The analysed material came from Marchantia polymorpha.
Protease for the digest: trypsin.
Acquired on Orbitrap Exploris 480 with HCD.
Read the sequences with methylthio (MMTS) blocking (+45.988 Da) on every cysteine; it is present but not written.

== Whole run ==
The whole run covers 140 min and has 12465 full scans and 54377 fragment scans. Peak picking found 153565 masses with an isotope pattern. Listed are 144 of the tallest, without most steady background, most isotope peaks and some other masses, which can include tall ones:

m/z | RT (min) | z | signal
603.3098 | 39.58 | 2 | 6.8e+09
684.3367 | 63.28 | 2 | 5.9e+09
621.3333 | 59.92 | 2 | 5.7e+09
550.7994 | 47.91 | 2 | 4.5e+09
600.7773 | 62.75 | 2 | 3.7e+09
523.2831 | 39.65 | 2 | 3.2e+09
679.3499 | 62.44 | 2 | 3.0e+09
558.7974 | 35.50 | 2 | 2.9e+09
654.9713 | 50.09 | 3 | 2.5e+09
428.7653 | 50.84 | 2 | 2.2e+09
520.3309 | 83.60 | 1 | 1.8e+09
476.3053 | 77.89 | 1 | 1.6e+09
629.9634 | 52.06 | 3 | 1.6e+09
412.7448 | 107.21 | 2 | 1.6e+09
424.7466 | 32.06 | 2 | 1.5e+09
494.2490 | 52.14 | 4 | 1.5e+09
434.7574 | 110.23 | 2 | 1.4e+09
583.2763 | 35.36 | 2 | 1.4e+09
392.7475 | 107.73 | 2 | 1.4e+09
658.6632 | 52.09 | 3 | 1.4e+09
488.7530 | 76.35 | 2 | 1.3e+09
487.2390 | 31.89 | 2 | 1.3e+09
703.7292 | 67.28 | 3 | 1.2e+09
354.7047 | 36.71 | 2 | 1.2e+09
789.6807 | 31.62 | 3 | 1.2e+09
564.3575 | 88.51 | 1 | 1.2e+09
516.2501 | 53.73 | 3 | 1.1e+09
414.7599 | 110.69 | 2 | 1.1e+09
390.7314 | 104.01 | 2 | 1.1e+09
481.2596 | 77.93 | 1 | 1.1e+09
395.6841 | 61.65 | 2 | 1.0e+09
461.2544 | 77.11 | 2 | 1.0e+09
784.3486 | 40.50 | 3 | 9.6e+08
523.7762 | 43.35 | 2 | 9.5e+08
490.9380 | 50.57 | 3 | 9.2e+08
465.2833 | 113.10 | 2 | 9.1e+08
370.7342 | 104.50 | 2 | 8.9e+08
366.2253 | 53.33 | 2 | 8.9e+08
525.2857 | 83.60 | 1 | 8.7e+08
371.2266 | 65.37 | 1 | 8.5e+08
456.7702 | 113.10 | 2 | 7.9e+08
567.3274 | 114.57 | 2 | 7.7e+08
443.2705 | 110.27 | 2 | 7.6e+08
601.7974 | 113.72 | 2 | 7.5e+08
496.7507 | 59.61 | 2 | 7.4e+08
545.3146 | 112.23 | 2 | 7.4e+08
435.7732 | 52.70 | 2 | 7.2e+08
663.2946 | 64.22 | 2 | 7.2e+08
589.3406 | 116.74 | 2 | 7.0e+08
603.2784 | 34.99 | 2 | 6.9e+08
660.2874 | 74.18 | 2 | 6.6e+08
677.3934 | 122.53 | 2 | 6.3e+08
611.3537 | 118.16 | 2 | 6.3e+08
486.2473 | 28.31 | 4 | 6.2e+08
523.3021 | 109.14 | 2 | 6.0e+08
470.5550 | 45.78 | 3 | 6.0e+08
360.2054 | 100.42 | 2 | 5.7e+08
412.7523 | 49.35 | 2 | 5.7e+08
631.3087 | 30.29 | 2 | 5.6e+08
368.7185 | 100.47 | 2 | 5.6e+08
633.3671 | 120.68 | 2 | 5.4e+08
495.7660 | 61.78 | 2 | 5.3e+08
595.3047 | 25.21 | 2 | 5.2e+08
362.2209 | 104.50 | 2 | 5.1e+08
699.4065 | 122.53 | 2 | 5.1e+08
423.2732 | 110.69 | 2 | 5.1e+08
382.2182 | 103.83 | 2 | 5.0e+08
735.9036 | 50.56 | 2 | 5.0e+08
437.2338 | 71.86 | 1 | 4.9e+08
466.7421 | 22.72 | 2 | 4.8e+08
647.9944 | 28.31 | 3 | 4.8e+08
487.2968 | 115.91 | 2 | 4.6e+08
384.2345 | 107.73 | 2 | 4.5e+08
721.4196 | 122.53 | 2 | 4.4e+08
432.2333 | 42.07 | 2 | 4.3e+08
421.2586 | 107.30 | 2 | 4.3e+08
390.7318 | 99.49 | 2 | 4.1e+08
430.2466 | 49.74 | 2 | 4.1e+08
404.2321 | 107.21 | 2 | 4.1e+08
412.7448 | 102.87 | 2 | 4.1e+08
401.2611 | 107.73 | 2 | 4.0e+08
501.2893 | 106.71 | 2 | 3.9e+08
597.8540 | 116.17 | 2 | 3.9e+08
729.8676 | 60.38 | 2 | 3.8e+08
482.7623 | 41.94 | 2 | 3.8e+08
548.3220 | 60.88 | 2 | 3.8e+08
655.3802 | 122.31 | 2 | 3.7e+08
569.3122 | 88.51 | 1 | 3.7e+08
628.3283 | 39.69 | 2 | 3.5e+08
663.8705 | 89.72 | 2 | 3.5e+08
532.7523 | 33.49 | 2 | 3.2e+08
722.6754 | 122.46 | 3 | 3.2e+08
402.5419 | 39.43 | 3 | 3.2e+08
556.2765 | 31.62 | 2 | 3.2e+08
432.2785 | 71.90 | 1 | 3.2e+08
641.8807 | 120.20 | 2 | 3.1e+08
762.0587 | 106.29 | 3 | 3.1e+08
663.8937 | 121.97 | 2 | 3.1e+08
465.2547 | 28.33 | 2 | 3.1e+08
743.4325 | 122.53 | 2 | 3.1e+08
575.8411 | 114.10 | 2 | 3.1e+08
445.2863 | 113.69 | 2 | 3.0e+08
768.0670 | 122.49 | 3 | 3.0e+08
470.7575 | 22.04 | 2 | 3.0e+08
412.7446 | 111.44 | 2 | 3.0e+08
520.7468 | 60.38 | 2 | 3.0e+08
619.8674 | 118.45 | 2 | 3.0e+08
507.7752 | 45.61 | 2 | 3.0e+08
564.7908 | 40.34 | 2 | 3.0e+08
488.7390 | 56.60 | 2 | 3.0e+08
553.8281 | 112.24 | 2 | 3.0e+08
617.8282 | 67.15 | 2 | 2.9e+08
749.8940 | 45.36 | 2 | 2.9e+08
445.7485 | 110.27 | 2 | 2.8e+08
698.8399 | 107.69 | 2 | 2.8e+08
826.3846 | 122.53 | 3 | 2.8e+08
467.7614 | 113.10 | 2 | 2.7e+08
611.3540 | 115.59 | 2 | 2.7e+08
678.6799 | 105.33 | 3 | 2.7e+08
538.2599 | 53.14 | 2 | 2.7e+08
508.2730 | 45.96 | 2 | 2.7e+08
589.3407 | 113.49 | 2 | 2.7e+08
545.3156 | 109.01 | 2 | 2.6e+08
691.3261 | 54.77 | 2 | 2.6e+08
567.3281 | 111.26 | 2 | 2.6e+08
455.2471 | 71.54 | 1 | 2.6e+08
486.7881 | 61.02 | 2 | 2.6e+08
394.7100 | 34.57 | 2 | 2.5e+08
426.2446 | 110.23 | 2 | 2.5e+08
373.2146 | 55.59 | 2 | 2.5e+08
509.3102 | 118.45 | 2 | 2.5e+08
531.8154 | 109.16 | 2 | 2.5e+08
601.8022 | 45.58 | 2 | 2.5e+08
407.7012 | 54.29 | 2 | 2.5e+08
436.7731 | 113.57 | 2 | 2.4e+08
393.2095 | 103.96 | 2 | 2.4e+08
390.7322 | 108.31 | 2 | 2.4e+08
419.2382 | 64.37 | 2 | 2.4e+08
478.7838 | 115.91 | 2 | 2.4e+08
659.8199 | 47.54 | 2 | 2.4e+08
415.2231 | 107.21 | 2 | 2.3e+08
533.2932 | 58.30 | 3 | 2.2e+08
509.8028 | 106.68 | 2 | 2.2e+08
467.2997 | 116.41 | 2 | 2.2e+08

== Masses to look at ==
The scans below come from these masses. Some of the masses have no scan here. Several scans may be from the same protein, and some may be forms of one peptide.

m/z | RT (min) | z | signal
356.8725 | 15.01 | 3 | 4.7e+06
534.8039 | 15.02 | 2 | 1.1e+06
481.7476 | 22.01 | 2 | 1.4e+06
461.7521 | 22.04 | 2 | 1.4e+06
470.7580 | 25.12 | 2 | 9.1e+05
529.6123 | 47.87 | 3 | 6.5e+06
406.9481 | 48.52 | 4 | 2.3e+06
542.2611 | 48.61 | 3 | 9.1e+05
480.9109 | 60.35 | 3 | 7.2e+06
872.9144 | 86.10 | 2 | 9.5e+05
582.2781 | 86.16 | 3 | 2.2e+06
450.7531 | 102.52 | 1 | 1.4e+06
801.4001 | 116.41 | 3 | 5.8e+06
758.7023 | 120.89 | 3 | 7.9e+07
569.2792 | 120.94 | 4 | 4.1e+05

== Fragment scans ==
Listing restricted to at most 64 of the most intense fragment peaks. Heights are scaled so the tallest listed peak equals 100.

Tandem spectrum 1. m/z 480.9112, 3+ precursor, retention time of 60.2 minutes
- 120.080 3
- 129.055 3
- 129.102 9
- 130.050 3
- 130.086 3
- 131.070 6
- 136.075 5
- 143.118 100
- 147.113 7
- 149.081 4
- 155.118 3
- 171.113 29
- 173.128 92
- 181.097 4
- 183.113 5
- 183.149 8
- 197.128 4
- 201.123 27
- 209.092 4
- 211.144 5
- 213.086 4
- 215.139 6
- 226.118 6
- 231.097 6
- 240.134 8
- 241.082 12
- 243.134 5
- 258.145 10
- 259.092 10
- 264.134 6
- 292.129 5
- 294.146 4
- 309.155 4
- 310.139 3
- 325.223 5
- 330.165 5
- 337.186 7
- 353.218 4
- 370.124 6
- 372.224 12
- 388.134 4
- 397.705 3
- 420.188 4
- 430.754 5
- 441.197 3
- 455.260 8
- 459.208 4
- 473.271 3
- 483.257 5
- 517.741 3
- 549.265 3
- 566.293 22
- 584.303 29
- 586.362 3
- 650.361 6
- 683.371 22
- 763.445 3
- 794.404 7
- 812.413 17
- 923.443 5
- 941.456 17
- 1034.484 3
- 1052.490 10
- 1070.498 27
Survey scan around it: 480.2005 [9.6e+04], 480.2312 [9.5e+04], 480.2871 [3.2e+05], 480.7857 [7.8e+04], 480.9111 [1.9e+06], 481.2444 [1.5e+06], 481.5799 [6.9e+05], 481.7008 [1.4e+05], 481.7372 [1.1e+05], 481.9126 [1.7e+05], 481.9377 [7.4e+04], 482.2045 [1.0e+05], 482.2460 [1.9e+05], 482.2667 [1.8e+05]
Identified fragments: 147.113 (y1 +K), 372.224 (y3 +PQ), 473.271 (y4 +T), 584.303 (y5 +E[-18.0106]), 683.371 (y6 +V), 812.413 (y7 +E), 941.456 (y8 +E), 1070.498 (y9 +E), 171.113 (b2 +AV), 258.145 (b3 +S), 129.102 (y1-H2O), 130.086 (y1-NH3), 455.260 (y4-H2O), 566.293 (y5-H2O), 794.404 (y7-H2O), 397.705 (y7-H2O^2), 923.443 (y8-H2O), 1052.490 (y9-H2O), 240.134 (b3-H2O), 353.218 (b4-H2O), 143.118 (a2), 173.128 (int(SI-CO)), 183.113 (int(SI-H2O)), 201.123 (int(SI)), 213.086 (int(E[-18.0106]T)), 215.139 (int(IE-CO)), 226.118 (int(PQ)), 231.097 (int(EE-CO)), 241.082 (int(EE-H2O)), 243.134 (int(IE)), 259.092 (int(EE)), 292.129 (int(E[-18.0106]TP-H2O)), 310.139 (int(E[-18.0106]TP)), 330.165 (int(SIE)), 370.124 (int(EEE-H2O)), 388.134 (int(EEE)), 441.197 (int(EVE[-18.0106]T)), 459.208 (int(SIEE))
Best match: AVSIEEEVE[-18.0106]TPQK (45%); else AVSIEEEVET[-18.0106]PQK (40%)

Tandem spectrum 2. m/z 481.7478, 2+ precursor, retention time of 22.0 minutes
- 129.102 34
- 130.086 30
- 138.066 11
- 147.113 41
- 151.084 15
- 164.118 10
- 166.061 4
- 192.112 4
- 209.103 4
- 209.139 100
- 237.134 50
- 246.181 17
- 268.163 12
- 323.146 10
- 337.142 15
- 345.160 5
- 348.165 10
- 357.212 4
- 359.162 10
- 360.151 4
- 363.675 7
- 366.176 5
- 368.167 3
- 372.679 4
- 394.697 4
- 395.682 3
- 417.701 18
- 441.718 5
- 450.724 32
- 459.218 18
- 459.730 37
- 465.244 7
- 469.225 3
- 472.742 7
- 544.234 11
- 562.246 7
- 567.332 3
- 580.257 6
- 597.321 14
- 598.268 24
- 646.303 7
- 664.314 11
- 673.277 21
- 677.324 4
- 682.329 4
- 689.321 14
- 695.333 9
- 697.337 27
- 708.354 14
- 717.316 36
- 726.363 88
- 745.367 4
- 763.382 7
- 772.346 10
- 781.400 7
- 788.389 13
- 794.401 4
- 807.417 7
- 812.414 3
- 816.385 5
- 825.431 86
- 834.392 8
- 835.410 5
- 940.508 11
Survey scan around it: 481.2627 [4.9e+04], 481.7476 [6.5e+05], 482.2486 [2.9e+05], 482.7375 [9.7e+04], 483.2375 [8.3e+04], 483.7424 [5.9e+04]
Identified fragments: 147.113 (y1 +K), 246.181 (y2 +V), 597.321 (y5 +VTE[+21.9819]), 726.363 (y6 +E), 825.431 (y7 +V), 237.134 (b2 +HV), 366.176 (b3 +E), 465.244 (b4 +V), 717.316 (b6 +TE[+21.9819]), 359.162 (b6^2), 816.385 (b7 +V), 129.102 (y1-H2O), 130.086 (y1-NH3), 708.354 (y6-H2O), 807.417 (y7-H2O), 348.165 (b3-H2O), 209.139 (a2), 689.321 (a6), 788.389 (a7), 472.742 (parent-H2O^2)
Best match: HVEVTEVK + a sodium ion in place of a proton (+21.982 Da) (site open) (90%)

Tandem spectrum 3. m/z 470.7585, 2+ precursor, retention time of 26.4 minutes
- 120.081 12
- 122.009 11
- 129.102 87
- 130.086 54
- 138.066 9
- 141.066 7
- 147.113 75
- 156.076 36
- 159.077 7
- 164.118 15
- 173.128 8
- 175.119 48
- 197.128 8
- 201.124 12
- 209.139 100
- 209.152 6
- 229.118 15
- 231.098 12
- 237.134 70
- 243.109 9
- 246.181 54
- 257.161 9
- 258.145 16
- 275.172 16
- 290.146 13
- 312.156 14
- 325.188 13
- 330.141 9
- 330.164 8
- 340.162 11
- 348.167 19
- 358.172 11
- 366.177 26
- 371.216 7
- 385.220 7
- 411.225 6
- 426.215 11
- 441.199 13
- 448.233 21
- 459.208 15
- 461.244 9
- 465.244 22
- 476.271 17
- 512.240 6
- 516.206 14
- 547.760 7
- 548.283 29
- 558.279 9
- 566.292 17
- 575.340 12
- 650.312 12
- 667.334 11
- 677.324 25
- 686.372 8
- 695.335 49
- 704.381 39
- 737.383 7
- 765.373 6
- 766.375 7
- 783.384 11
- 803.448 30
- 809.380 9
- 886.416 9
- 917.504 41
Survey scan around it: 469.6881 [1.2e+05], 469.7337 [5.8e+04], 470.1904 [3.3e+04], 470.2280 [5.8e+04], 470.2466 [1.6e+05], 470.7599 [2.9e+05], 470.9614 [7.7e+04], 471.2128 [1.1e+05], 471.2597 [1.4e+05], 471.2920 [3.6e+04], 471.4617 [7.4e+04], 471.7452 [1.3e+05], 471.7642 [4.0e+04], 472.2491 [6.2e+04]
Against scan 2, the neutral mass is about 21.98 Da lighter. Recurring here: scan 2's b2, b3, b4, y1 and y2. Shifted by that mass, divided by the ion's charge: scan 2's b6 to 695.335, b6^2 to 348.167, y5 to 575.340, y6 to 704.381, y7 to 803.448.
Identified fragments: 147.113 (y1 +K), 246.181 (y2 +V), 476.271 (y4 +TE), 575.340 (y5 +V), 704.381 (y6 +E), 803.448 (y7 +V), 237.134 (b2 +HV), 366.177 (b3 +E), 465.244 (b4 +V), 566.292 (b5 +T), 695.335 (b6 +E), 348.167 (b6^2), 129.102 (y1-H2O), 130.086 (y1-NH3), 686.372 (y6-H2O), 548.283 (b5-H2O), 677.324 (b6-H2O), 209.139 (a2), 173.128 (int(VT-CO)), 201.124 (int(VT)), 229.118 (int(VE)), 231.098 (int(TE)), 312.156 (int(EVT-H2O)), 330.164 (int(EVT)), 459.208 (int(EVTE))
Best match: HVEVTEVK (99%)

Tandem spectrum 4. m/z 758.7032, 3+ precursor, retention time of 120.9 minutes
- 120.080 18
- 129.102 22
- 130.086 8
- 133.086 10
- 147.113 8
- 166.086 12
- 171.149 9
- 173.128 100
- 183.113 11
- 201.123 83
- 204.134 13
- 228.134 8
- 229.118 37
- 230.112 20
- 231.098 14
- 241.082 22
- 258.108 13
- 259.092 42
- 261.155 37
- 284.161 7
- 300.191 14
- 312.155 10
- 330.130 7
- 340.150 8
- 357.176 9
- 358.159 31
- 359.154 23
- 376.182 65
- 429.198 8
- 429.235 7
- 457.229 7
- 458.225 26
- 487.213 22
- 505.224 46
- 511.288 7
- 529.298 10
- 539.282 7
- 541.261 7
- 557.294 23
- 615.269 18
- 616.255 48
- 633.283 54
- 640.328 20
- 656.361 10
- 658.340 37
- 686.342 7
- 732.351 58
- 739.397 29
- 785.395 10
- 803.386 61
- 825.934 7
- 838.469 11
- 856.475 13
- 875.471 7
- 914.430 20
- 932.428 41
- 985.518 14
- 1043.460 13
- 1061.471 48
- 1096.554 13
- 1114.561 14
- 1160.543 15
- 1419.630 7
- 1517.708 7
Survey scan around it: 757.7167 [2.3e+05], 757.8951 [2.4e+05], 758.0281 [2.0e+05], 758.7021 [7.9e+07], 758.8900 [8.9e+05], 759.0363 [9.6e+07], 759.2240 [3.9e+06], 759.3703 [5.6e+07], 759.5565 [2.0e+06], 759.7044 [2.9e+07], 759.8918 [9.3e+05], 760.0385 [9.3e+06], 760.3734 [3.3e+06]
Identified fragments: 147.113 (y1 +K), 204.134 (y2 +G), 261.155 (y3 +G), 376.182 (y4 +N[+0.9840]), 505.224 (y5 +E), 633.283 (y6 +Q), 732.351 (y7 +V), 803.386 (y8 +A), 932.428 (y9 +E), 1061.471 (y10 +E), 1160.543 (y11 +V), 201.123 (b2 +TV), 300.191 (b3 +V), 529.298 (b5 +TQ), 658.340 (b6 +E), 856.475 (b8 +VV), 985.518 (b9 +E), 1114.561 (b10 +E), 129.102 (y1-H2O), 130.086 (y1-NH3), 359.154 (y4-NH3), 487.213 (y5-H2O), 615.269 (y6-H2O), 616.255 (y6-NH3), 1043.460 (y10-H2O), 183.113 (b2-H2O), 511.288 (b5-H2O), 640.328 (b6-H2O), 739.397 (b7-H2O), 838.469 (b8-H2O), 1096.554 (b10-H2O), 173.128 (a2), 228.134 (int(VQ)), 229.118 (int(EV)), 230.112 (int(TQ)), 231.098 (int(EE-CO)), 241.082 (int(EE-H2O)), 258.108 (int(QE)), 259.092 (int(EE)), 330.130 (int(EEA)), 340.150 (int(VEE-H2O)), 357.176 (int(QEV)), 358.159 (int(VEE)), 429.198 (int(VEEA)), 457.229 (int(EVVE)), 458.225 (int(VTQE))
Best match: TVVTQEVVEEVEEAVQEN[+0.9840]GGK (99%)

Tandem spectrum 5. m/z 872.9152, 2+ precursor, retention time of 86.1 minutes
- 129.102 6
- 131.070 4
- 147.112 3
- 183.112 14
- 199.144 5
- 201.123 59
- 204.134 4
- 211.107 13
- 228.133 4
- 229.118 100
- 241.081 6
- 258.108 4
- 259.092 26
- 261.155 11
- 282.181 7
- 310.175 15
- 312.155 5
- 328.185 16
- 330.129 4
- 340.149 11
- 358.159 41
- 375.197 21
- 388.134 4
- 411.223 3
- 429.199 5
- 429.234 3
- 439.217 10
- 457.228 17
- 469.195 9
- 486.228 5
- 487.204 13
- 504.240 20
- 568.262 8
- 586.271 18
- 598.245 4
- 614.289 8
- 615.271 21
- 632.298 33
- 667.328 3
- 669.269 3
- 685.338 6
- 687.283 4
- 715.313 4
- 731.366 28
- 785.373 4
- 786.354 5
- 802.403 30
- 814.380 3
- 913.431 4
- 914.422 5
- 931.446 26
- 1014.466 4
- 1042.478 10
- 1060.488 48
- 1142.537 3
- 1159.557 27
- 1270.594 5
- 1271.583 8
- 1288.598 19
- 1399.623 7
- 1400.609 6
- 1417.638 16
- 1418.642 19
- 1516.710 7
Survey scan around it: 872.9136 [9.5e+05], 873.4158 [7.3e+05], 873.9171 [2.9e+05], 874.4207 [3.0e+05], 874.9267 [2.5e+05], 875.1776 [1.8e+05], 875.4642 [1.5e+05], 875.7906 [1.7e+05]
Relative to scan 4, the neutral mass is about 529.27 Da lighter. The peaks in common include that scan's y1, y2 and y3.
Identified fragments: 147.112 (y1 +K), 204.134 (y2 +G), 261.155 (y3 +G), 375.197 (y4 +N), 504.240 (y5 +E), 632.298 (y6 +Q), 731.366 (y7 +V), 802.403 (y8 +A), 931.446 (y9 +E), 1060.488 (y10 +E), 1159.557 (y11 +V), 1288.598 (y12 +E), 1417.638 (y13 +E), 1516.710 (y14 +V), 229.118 (b2 +EV), 328.185 (b3 +V), 457.228 (b4 +E), 586.271 (b5 +E), 685.338 (b6 +V), 814.380 (b7 +E), 1014.466 (b9 +EA), 129.102 (y1-H2O), 486.228 (y5-H2O), 614.289 (y6-H2O), 615.271 (y6-NH3), 785.373 (y8-NH3), 913.431 (y9-H2O), 914.422 (y9-NH3), 1042.478 (y10-H2O), 1142.537 (y11-NH3), 1270.594 (y12-H2O), 1271.583 (y12-NH3), 1399.623 (y13-H2O), 1400.609 (y13-NH3), 211.107 (b2-H2O), 310.175 (b3-H2O), 439.217 (b4-H2O), 568.262 (b5-H2O), 667.328 (b6-H2O), 201.123 (a2), 429.234 (a4), 199.144 (int(VV)), 228.133 (int(VQ)), 241.081 (int(EE-H2O)), 258.108 (int(QE)), 259.092 (int(EE)), 330.129 (int(EEA)), 340.149 (int(VEE-H2O)), 358.159 (int(VEE)), 429.199 (int(VEEA)), 487.204 (int(EEVE)), 1418.642 (y13+i)
Best match: EVVEEVEEAVQENGGK (99%)

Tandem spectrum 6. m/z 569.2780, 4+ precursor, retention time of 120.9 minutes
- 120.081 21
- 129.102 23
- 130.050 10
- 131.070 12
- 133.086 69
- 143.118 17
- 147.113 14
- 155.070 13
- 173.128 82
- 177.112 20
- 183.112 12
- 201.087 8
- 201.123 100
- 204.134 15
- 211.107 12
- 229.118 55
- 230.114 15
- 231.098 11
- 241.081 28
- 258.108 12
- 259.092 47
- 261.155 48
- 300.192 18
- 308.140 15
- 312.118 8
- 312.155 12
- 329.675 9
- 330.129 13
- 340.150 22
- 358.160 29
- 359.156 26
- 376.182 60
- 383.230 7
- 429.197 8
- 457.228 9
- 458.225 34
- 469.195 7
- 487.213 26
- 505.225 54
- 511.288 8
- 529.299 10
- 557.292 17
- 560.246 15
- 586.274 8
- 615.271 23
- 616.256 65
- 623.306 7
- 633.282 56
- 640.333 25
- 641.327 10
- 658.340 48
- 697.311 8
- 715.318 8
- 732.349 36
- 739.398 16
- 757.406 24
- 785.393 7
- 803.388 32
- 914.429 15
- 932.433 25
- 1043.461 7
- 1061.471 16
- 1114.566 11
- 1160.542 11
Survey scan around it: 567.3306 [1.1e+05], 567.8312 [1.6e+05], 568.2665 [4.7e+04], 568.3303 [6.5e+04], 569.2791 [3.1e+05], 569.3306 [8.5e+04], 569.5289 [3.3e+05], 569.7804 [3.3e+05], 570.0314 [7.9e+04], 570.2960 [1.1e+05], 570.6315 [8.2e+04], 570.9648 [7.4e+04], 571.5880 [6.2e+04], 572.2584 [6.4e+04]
Same neutral mass as scan 4, in a different charge state and at about the same time. Recurring here: that scan's y4, y5, y6, y7, y8, y9, y10 and y11.
Identified fragments: 147.113 (y1 +K), 204.134 (y2 +G), 261.155 (y3 +G), 376.182 (y4 +N[+0.9840]), 505.225 (y5 +E), 633.282 (y6 +Q), 732.349 (y7 +V), 803.388 (y8 +A), 932.433 (y9 +E), 1061.471 (y10 +E), 1160.542 (y11 +V), 201.123 (b2 +TV), 300.192 (b3 +V), 529.299 (b5 +TQ), 658.340 (b6 +E), 757.406 (b7 +V), 1114.566 (b10 +VEE), 129.102 (y1-H2O), 359.156 (y4-NH3), 487.213 (y5-H2O), 615.271 (y6-H2O), 616.256 (y6-NH3), 308.140 (y6-H2O^2), 715.318 (y7-NH3), 1043.461 (y10-H2O), 183.112 (b2-H2O), 383.230 (b4-H2O), 511.288 (b5-H2O), 640.333 (b6-H2O), 739.398 (b7-H2O), 173.128 (a2), 201.087 (int(EA)), 211.107 (int(EV-H2O)), 229.118 (int(EV)), 230.114 (int(TQ)), 231.098 (int(EE-CO)), 241.081 (int(EE-H2O)), 258.108 (int(QE)), 259.092 (int(EE)), 312.118 (int(EEA-H2O)), 330.129 (int(EEA)), 340.150 (int(VEE-H2O)), 358.160 (int(VEE)), 429.197 (int(VEEA)), 457.228 (int(EVVE)), 458.225 (int(VTQE))
Best match: TVVTQEVVEEVEEAVQEN[+0.9840]GGK (99%)

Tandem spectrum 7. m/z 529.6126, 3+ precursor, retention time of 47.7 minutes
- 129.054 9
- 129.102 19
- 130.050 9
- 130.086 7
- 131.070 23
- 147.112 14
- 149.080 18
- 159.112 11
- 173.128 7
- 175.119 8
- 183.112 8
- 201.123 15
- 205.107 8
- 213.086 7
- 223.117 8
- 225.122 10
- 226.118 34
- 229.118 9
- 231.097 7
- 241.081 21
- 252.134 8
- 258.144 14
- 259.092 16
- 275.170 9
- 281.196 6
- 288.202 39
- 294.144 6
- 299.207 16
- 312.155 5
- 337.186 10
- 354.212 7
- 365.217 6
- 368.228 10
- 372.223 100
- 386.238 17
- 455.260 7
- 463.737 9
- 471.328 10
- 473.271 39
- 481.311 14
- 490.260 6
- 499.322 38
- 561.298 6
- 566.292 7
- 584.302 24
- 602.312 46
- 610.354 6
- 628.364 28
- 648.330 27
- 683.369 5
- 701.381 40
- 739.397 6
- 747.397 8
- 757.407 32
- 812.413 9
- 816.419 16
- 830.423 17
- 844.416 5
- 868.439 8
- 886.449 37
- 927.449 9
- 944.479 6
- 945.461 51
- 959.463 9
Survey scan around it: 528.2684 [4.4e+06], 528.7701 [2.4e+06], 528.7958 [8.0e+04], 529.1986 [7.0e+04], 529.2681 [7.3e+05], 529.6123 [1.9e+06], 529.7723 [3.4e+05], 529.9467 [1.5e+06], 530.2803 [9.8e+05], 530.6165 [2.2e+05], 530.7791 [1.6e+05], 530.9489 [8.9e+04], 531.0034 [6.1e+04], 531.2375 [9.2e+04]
Identified fragments: 147.112 (y1 +K), 275.170 (y2 +Q), 372.223 (y3 +P), 473.271 (y4 +T), 602.312 (y5 +E), 701.381 (y6 +V), 830.423 (y7 +E), 959.463 (y8 +E), 299.207 (b3 +KAV), 386.238 (b4 +S), 499.322 (b5 +I), 628.364 (b6 +E), 757.407 (b7 +E), 886.449 (b8 +E), 129.102 (y1-H2O), 130.086 (y1-NH3), 258.144 (y2-NH3), 354.212 (y3-H2O), 455.260 (y4-H2O), 584.302 (y5-H2O), 683.369 (y6-H2O), 812.413 (y7-H2O), 183.112 (b2-NH3), 281.196 (b3-H2O), 368.228 (b4-H2O), 481.311 (b5-H2O), 610.354 (b6-H2O), 739.397 (b7-H2O), 868.439 (b8-H2O), 471.328 (a5), 173.128 (int(SI-CO)), 201.123 (int(SI)), 213.086 (int(ET-H2O)), 226.118 (int(PQ)), 229.118 (int(EV)), 231.097 (int(ET)), 241.081 (int(EE-H2O)), 259.092 (int(EE))
Best match: KAVSIEEEVETPQK (99%)

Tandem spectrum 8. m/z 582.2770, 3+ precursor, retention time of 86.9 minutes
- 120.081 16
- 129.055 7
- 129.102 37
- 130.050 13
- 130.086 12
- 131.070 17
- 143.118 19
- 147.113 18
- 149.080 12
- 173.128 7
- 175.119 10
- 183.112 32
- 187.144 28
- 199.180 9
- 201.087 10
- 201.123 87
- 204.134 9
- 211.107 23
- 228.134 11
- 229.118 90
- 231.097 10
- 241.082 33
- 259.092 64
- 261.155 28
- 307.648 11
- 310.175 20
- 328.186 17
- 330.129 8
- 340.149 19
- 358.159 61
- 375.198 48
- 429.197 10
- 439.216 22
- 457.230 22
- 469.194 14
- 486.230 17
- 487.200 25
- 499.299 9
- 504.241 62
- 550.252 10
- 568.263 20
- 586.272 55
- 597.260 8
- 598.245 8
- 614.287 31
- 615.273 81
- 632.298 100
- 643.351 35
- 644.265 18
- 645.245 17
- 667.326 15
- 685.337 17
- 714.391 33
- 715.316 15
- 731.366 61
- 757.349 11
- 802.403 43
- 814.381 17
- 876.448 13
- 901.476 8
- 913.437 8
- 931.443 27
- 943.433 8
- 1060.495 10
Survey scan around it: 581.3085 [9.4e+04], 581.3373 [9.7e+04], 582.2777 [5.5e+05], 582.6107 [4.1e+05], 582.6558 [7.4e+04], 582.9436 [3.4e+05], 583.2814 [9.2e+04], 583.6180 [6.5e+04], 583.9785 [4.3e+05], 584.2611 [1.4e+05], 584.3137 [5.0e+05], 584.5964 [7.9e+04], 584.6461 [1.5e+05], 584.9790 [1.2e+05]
The same neutral mass as scan 5, in a different charge state. Shared peaks include scan 5's y3, y4, y5, y6, y7, y8, y9 and y10.
Identified fragments: 147.113 (y1 +K), 204.134 (y2 +G), 261.155 (y3 +G), 375.198 (y4 +N), 504.241 (y5 +E), 632.298 (y6 +Q), 731.366 (y7 +V), 802.403 (y8 +A), 931.443 (y9 +E), 1060.495 (y10 +E), 229.118 (b2 +EV), 328.186 (b3 +V), 457.230 (b4 +E), 586.272 (b5 +E), 685.337 (b6 +V), 814.381 (b7 +E), 129.102 (y1-H2O), 130.086 (y1-NH3), 486.230 (y5-H2O), 614.287 (y6-H2O), 615.273 (y6-NH3), 307.648 (y6-H2O^2), 913.437 (y9-H2O), 211.107 (b2-H2O), 310.175 (b3-H2O), 439.216 (b4-H2O), 568.263 (b5-H2O), 667.326 (b6-H2O), 201.123 (a2), 201.087 (int(EA)), 228.134 (int(VQ)), 231.097 (int(EE-CO)), 241.082 (int(EE-H2O)), 259.092 (int(EE)), 330.129 (int(EEA)), 340.149 (int(VEE-H2O)), 358.159 (int(VEE)), 429.197 (int(VEEA)), 487.200 (int(EEVE))
Best match: EVVEEVEEAVQENGGK (99%)

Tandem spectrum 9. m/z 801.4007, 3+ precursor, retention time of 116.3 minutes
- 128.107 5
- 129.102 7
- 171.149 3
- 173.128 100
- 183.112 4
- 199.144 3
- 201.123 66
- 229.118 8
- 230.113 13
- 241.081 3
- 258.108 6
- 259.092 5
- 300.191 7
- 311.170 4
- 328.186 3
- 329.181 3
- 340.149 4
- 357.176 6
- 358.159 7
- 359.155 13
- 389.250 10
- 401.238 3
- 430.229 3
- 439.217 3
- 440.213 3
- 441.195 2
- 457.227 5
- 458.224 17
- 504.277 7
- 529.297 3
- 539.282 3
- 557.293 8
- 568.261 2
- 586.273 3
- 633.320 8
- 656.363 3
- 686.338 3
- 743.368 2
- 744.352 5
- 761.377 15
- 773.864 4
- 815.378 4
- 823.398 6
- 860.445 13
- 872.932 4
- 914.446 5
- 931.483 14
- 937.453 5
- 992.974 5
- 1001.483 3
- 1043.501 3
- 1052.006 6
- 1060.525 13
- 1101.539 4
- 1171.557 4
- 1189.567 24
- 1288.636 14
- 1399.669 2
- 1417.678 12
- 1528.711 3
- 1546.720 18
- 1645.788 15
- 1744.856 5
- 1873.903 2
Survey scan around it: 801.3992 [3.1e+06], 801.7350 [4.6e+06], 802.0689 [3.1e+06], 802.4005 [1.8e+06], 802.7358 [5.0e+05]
Compared with scan 4, the neutral mass is about 128.09 Da heavier. Recurring here: that scan's b2, b3 and b5. Shifted by that mass: scan 4's y3 to 389.250 (y4 here), y4 to 504.277 (y5 here), y5 to 633.320 (y6 here), y6 to 761.377 (y7 here), y7 to 860.445 (y8 here).
Identified fragments: 389.250 (y4), 504.277 (y5 +N[+0.9840]), 633.320 (y6 +E), 761.377 (y7 +Q), 860.445 (y8 +V), 931.483 (y9 +A), 1060.525 (y10 +E), 1189.567 (y11 +E), 1288.636 (y12 +V), 1417.678 (y13 +E), 1546.720 (y14 +E), 773.864 (y14^2), 1645.788 (y15 +V), 823.398 (y15^2), 1744.856 (y16 +V), 872.932 (y16^2), 1873.903 (y17 +E), 937.453 (y17^2), 1001.483 (y18^2 +Q), 1052.006 (y19^2 +T), 1101.539 (y20^2 +V), 201.123 (b2 +TV), 300.191 (b3 +V), 401.238 (b4 +T), 529.297 (b5 +Q), 129.102 (y1-H2O), 743.368 (y7-H2O), 744.352 (y7-NH3), 1043.501 (y10-NH3), 1171.557 (y11-H2O), 1399.669 (y13-H2O), 1528.711 (y14-H2O), 992.974 (y18-NH3^2), 183.112 (b2-H2O), 173.128 (a2), 171.149 (int(VV-CO)), 199.144 (int(VV)), 229.118 (int(EV)), 230.113 (int(TQ)), 241.081 (int(EE-H2O)), 258.108 (int(QE)), 259.092 (int(EE)), 311.170 (int(VTQ-H2O)), 328.186 (int(EVV)), 329.181 (int(VTQ)), 340.149 (int(VEE-H2O)), 357.176 (int(QEV)), 358.159 (int(VEE)), 359.155 (int(TQE)), 457.227 (int(EVVE)), 458.224 (int(VTQE))
Best match: TVVTQEVVEEVEEAVQEN[+0.9840]GGKK (99%)

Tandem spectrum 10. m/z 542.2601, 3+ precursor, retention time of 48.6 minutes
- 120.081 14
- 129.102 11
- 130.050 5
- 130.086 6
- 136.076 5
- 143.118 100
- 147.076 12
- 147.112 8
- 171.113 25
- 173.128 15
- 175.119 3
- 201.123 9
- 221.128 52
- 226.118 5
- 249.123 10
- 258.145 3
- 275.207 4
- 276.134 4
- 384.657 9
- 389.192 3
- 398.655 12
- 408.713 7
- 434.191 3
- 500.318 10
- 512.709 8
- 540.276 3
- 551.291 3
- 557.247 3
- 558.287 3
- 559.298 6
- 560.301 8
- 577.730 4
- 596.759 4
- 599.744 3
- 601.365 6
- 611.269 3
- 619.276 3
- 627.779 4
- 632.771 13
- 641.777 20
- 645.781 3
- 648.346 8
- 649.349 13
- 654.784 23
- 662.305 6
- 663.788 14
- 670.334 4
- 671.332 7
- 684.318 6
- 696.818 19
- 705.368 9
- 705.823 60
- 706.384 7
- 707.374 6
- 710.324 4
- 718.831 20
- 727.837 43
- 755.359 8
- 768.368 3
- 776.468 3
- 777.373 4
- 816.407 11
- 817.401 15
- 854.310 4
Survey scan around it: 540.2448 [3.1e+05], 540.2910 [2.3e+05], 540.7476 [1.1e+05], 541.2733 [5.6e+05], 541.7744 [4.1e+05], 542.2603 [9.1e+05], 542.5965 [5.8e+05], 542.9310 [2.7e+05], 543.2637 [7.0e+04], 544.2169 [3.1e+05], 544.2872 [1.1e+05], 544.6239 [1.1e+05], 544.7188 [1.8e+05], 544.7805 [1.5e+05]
Identified fragments: 147.112 (y1 +K), 275.207 (y2 +K), 500.318 (y4 +PQ), 601.365 (y5 +T), 627.779 (y10^2), 684.318 (y11^2 +I), 727.837 (y12^2 +S), 777.373 (y13^2 +V), 171.113 (b2 +AV), 258.145 (b3 +S), 129.102 (y1-H2O), 130.086 (y1-NH3), 718.831 (y12-H2O^2), 768.368 (y13-H2O^2), 143.118 (a2)
Best match: AVSIEEEVETPQKK, carrying a calcium ion in place of two protons (+37.947 Da) at an undetermined site (90%)

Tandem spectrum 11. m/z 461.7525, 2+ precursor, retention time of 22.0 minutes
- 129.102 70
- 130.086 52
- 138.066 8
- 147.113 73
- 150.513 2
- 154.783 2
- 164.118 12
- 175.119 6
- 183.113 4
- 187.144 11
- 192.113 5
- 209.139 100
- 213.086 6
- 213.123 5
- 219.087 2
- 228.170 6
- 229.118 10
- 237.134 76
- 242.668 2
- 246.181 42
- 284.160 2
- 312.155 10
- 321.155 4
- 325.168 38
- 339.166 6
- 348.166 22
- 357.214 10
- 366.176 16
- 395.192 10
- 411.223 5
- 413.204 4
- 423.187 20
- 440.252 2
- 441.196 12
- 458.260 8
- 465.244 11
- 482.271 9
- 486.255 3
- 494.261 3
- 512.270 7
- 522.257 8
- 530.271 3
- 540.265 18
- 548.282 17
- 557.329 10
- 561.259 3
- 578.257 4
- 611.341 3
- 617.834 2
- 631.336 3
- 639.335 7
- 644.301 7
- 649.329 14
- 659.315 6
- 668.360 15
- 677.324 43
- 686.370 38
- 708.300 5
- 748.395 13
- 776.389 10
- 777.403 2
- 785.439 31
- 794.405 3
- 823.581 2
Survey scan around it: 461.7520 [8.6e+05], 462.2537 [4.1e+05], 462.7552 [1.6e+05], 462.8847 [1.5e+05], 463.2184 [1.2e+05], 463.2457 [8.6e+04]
Against scan 3, the neutral mass is about 18.01 Da lighter. Shared peaks include scan 3's b2, b3, b4, y1 and y2. Shifted by that mass, divided by the ion's charge: scan 3's b5 to 548.282, b6 to 677.324, b6^2 to 339.166, y4 to 458.260, y5 to 557.329.
Identified fragments: 147.113 (y1 +K), 246.181 (y2 +V), 458.260 (y4 +T[-18.0106]E), 557.329 (y5 +V), 686.370 (y6 +E), 785.439 (y7 +V), 237.134 (b2 +HV), 366.176 (b3 +E), 465.244 (b4 +V), 548.282 (b5 +T[-18.0106]), 677.324 (b6 +E), 339.166 (b6^2), 776.389 (b7 +V), 129.102 (y1-H2O), 130.086 (y1-NH3), 228.170 (y2-H2O), 357.214 (y3-H2O), 440.252 (y4-H2O), 668.360 (y6-H2O), 348.166 (b3-H2O), 530.271 (b5-H2O), 659.315 (b6-H2O), 209.139 (a2), 649.329 (a6), 748.395 (a7), 183.113 (int(VT[-18.0106])), 213.086 (int(T[-18.0106]E)), 229.118 (int(VE)), 312.155 (int(EVT[-18.0106])), 411.223 (int(VEVT[-18.0106])), 441.196 (int(EVT[-18.0106]E))
Best match: HVEVT[-18.0106]EVK (85%)

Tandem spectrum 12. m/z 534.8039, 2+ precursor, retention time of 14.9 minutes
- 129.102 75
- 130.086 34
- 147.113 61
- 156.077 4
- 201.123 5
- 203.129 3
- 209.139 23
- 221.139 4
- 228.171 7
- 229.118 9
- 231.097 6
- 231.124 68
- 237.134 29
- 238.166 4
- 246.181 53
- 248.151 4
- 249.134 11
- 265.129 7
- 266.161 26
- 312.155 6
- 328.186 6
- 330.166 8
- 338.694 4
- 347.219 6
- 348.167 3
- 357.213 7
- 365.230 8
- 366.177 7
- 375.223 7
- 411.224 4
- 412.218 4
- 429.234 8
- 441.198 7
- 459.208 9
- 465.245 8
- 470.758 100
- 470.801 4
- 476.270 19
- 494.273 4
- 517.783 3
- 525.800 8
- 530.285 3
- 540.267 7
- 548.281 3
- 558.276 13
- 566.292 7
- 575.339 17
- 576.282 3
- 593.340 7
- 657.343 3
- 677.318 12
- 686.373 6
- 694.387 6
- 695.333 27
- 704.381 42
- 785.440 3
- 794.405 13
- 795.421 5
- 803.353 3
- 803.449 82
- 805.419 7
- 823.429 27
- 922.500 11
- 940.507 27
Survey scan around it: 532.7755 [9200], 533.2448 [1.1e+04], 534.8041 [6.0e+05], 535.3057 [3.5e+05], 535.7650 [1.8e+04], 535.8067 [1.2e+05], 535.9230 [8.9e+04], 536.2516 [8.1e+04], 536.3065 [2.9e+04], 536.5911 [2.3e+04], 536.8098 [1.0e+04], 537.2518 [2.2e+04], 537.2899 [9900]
Relative to scan 3, this peptide measures about 128.09 Da heavier. Shared peaks include scan 3's y1, y2, y4, y5, y6 and y7. Moved by the same mass: that scan's b2 to 365.230 (b3 here), b3 to 494.273 (b4 here), b4 to 593.340 (b5 here), b5 to 694.387 (b6 here), b6 to 823.429 (b7 here).
Identified fragments: 147.113 (y1 +K), 246.181 (y2 +V), 375.223 (y3 +E), 476.270 (y4 +T), 575.339 (y5 +V), 704.381 (y6 +E), 803.449 (y7 +V), 940.507 (y8 +H), 470.758 (y8^2), 266.161 (b2 +KH), 365.230 (b3 +V), 494.273 (b4 +E), 593.340 (b5 +V), 694.387 (b6 +T), 823.429 (b7 +E), 412.218 (b7^2), 922.500 (b8 +V), 129.102 (y1-H2O), 130.086 (y1-NH3), 228.171 (y2-H2O), 357.213 (y3-H2O), 686.373 (y6-H2O), 785.440 (y7-H2O), 248.151 (b2-H2O), 249.134 (b2-NH3), 347.219 (b3-H2O), 338.694 (b6-H2O^2), 805.419 (b7-H2O), 238.166 (a2), 525.800 (parent-H2O^2), 201.123 (int(VT)), 209.139 (int(HV-CO)), 229.118 (int(VE)), 231.097 (int(TE)), 237.134 (int(HV)), 312.155 (int(EVT-H2O)), 328.186 (int(VEV)), 330.166 (int(EVT)), 348.167 (int(HVE-H2O)), 366.177 (int(HVE)), 429.234 (int(VEVT)), 459.208 (int(EVTE)), 465.245 (int(HVEV))
Best match: KHVEVTEVK (99%)

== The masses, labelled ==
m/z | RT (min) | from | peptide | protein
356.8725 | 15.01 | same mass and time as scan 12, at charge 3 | KHVEVTEVK | Nucleolar protein 56 (A0A176VUP9)
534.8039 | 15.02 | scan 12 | KHVEVTEVK | Nucleolar protein 56 (A0A176VUP9)
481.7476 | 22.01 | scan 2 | HVEVTEVK, carrying a sodium ion in place of a proton (+21.982 Da) at an undetermined site | Nucleolar protein 56 (A0A176VUP9)
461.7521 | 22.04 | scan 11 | HVEVT[-18.0106]EVK | Nucleolar protein 56 (A0A176VUP9)
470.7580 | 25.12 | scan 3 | HVEVTEVK | Nucleolar protein 56 (A0A176VUP9)
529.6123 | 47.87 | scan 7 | KAVSIEEEVETPQK | Nucleolar protein 56 (A0A176VUP9)
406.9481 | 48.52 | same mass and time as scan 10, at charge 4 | AVSIEEEVETPQKK with a calcium ion in place of two protons (+37.947 Da) (unlocalised) | Nucleolar protein 56 (A0A176VUP9)
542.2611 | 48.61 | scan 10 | AVSIEEEVETPQKK, carrying a calcium ion in place of two protons (+37.947 Da) at an undetermined site | Nucleolar protein 56 (A0A176VUP9)
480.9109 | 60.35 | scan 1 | AVSIEEEVE[-18.0106]TPQK (site uncertain) | Nucleolar protein 56 (A0A176VUP9)
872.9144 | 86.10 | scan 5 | EVVEEVEEAVQENGGK | Nucleolar protein 56 (A0A176VUP9)
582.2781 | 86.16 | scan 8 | EVVEEVEEAVQENGGK | Nucleolar protein 56 (A0A176VUP9)
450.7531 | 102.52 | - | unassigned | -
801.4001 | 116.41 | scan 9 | TVVTQEVVEEVEEAVQEN[+0.9840]GGKK | Nucleolar protein 56 (A0A176VUP9)
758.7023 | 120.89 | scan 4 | TVVTQEVVEEVEEAVQEN[+0.9840]GGK | Nucleolar protein 56 (A0A176VUP9)
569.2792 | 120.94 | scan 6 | TVVTQEVVEEVEEAVQEN[+0.9840]GGK | Nucleolar protein 56 (A0A176VUP9)

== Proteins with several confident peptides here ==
- Scans 1, 2, 3, 4, 5, 6, 7, 8, 9, 10, 11 and 12: 8 peptides of Nucleolar protein 56 (AXG93_2415s1090, A0A176VUP9). These scans cover residues 561-582 and 586-608 of its 618 residues.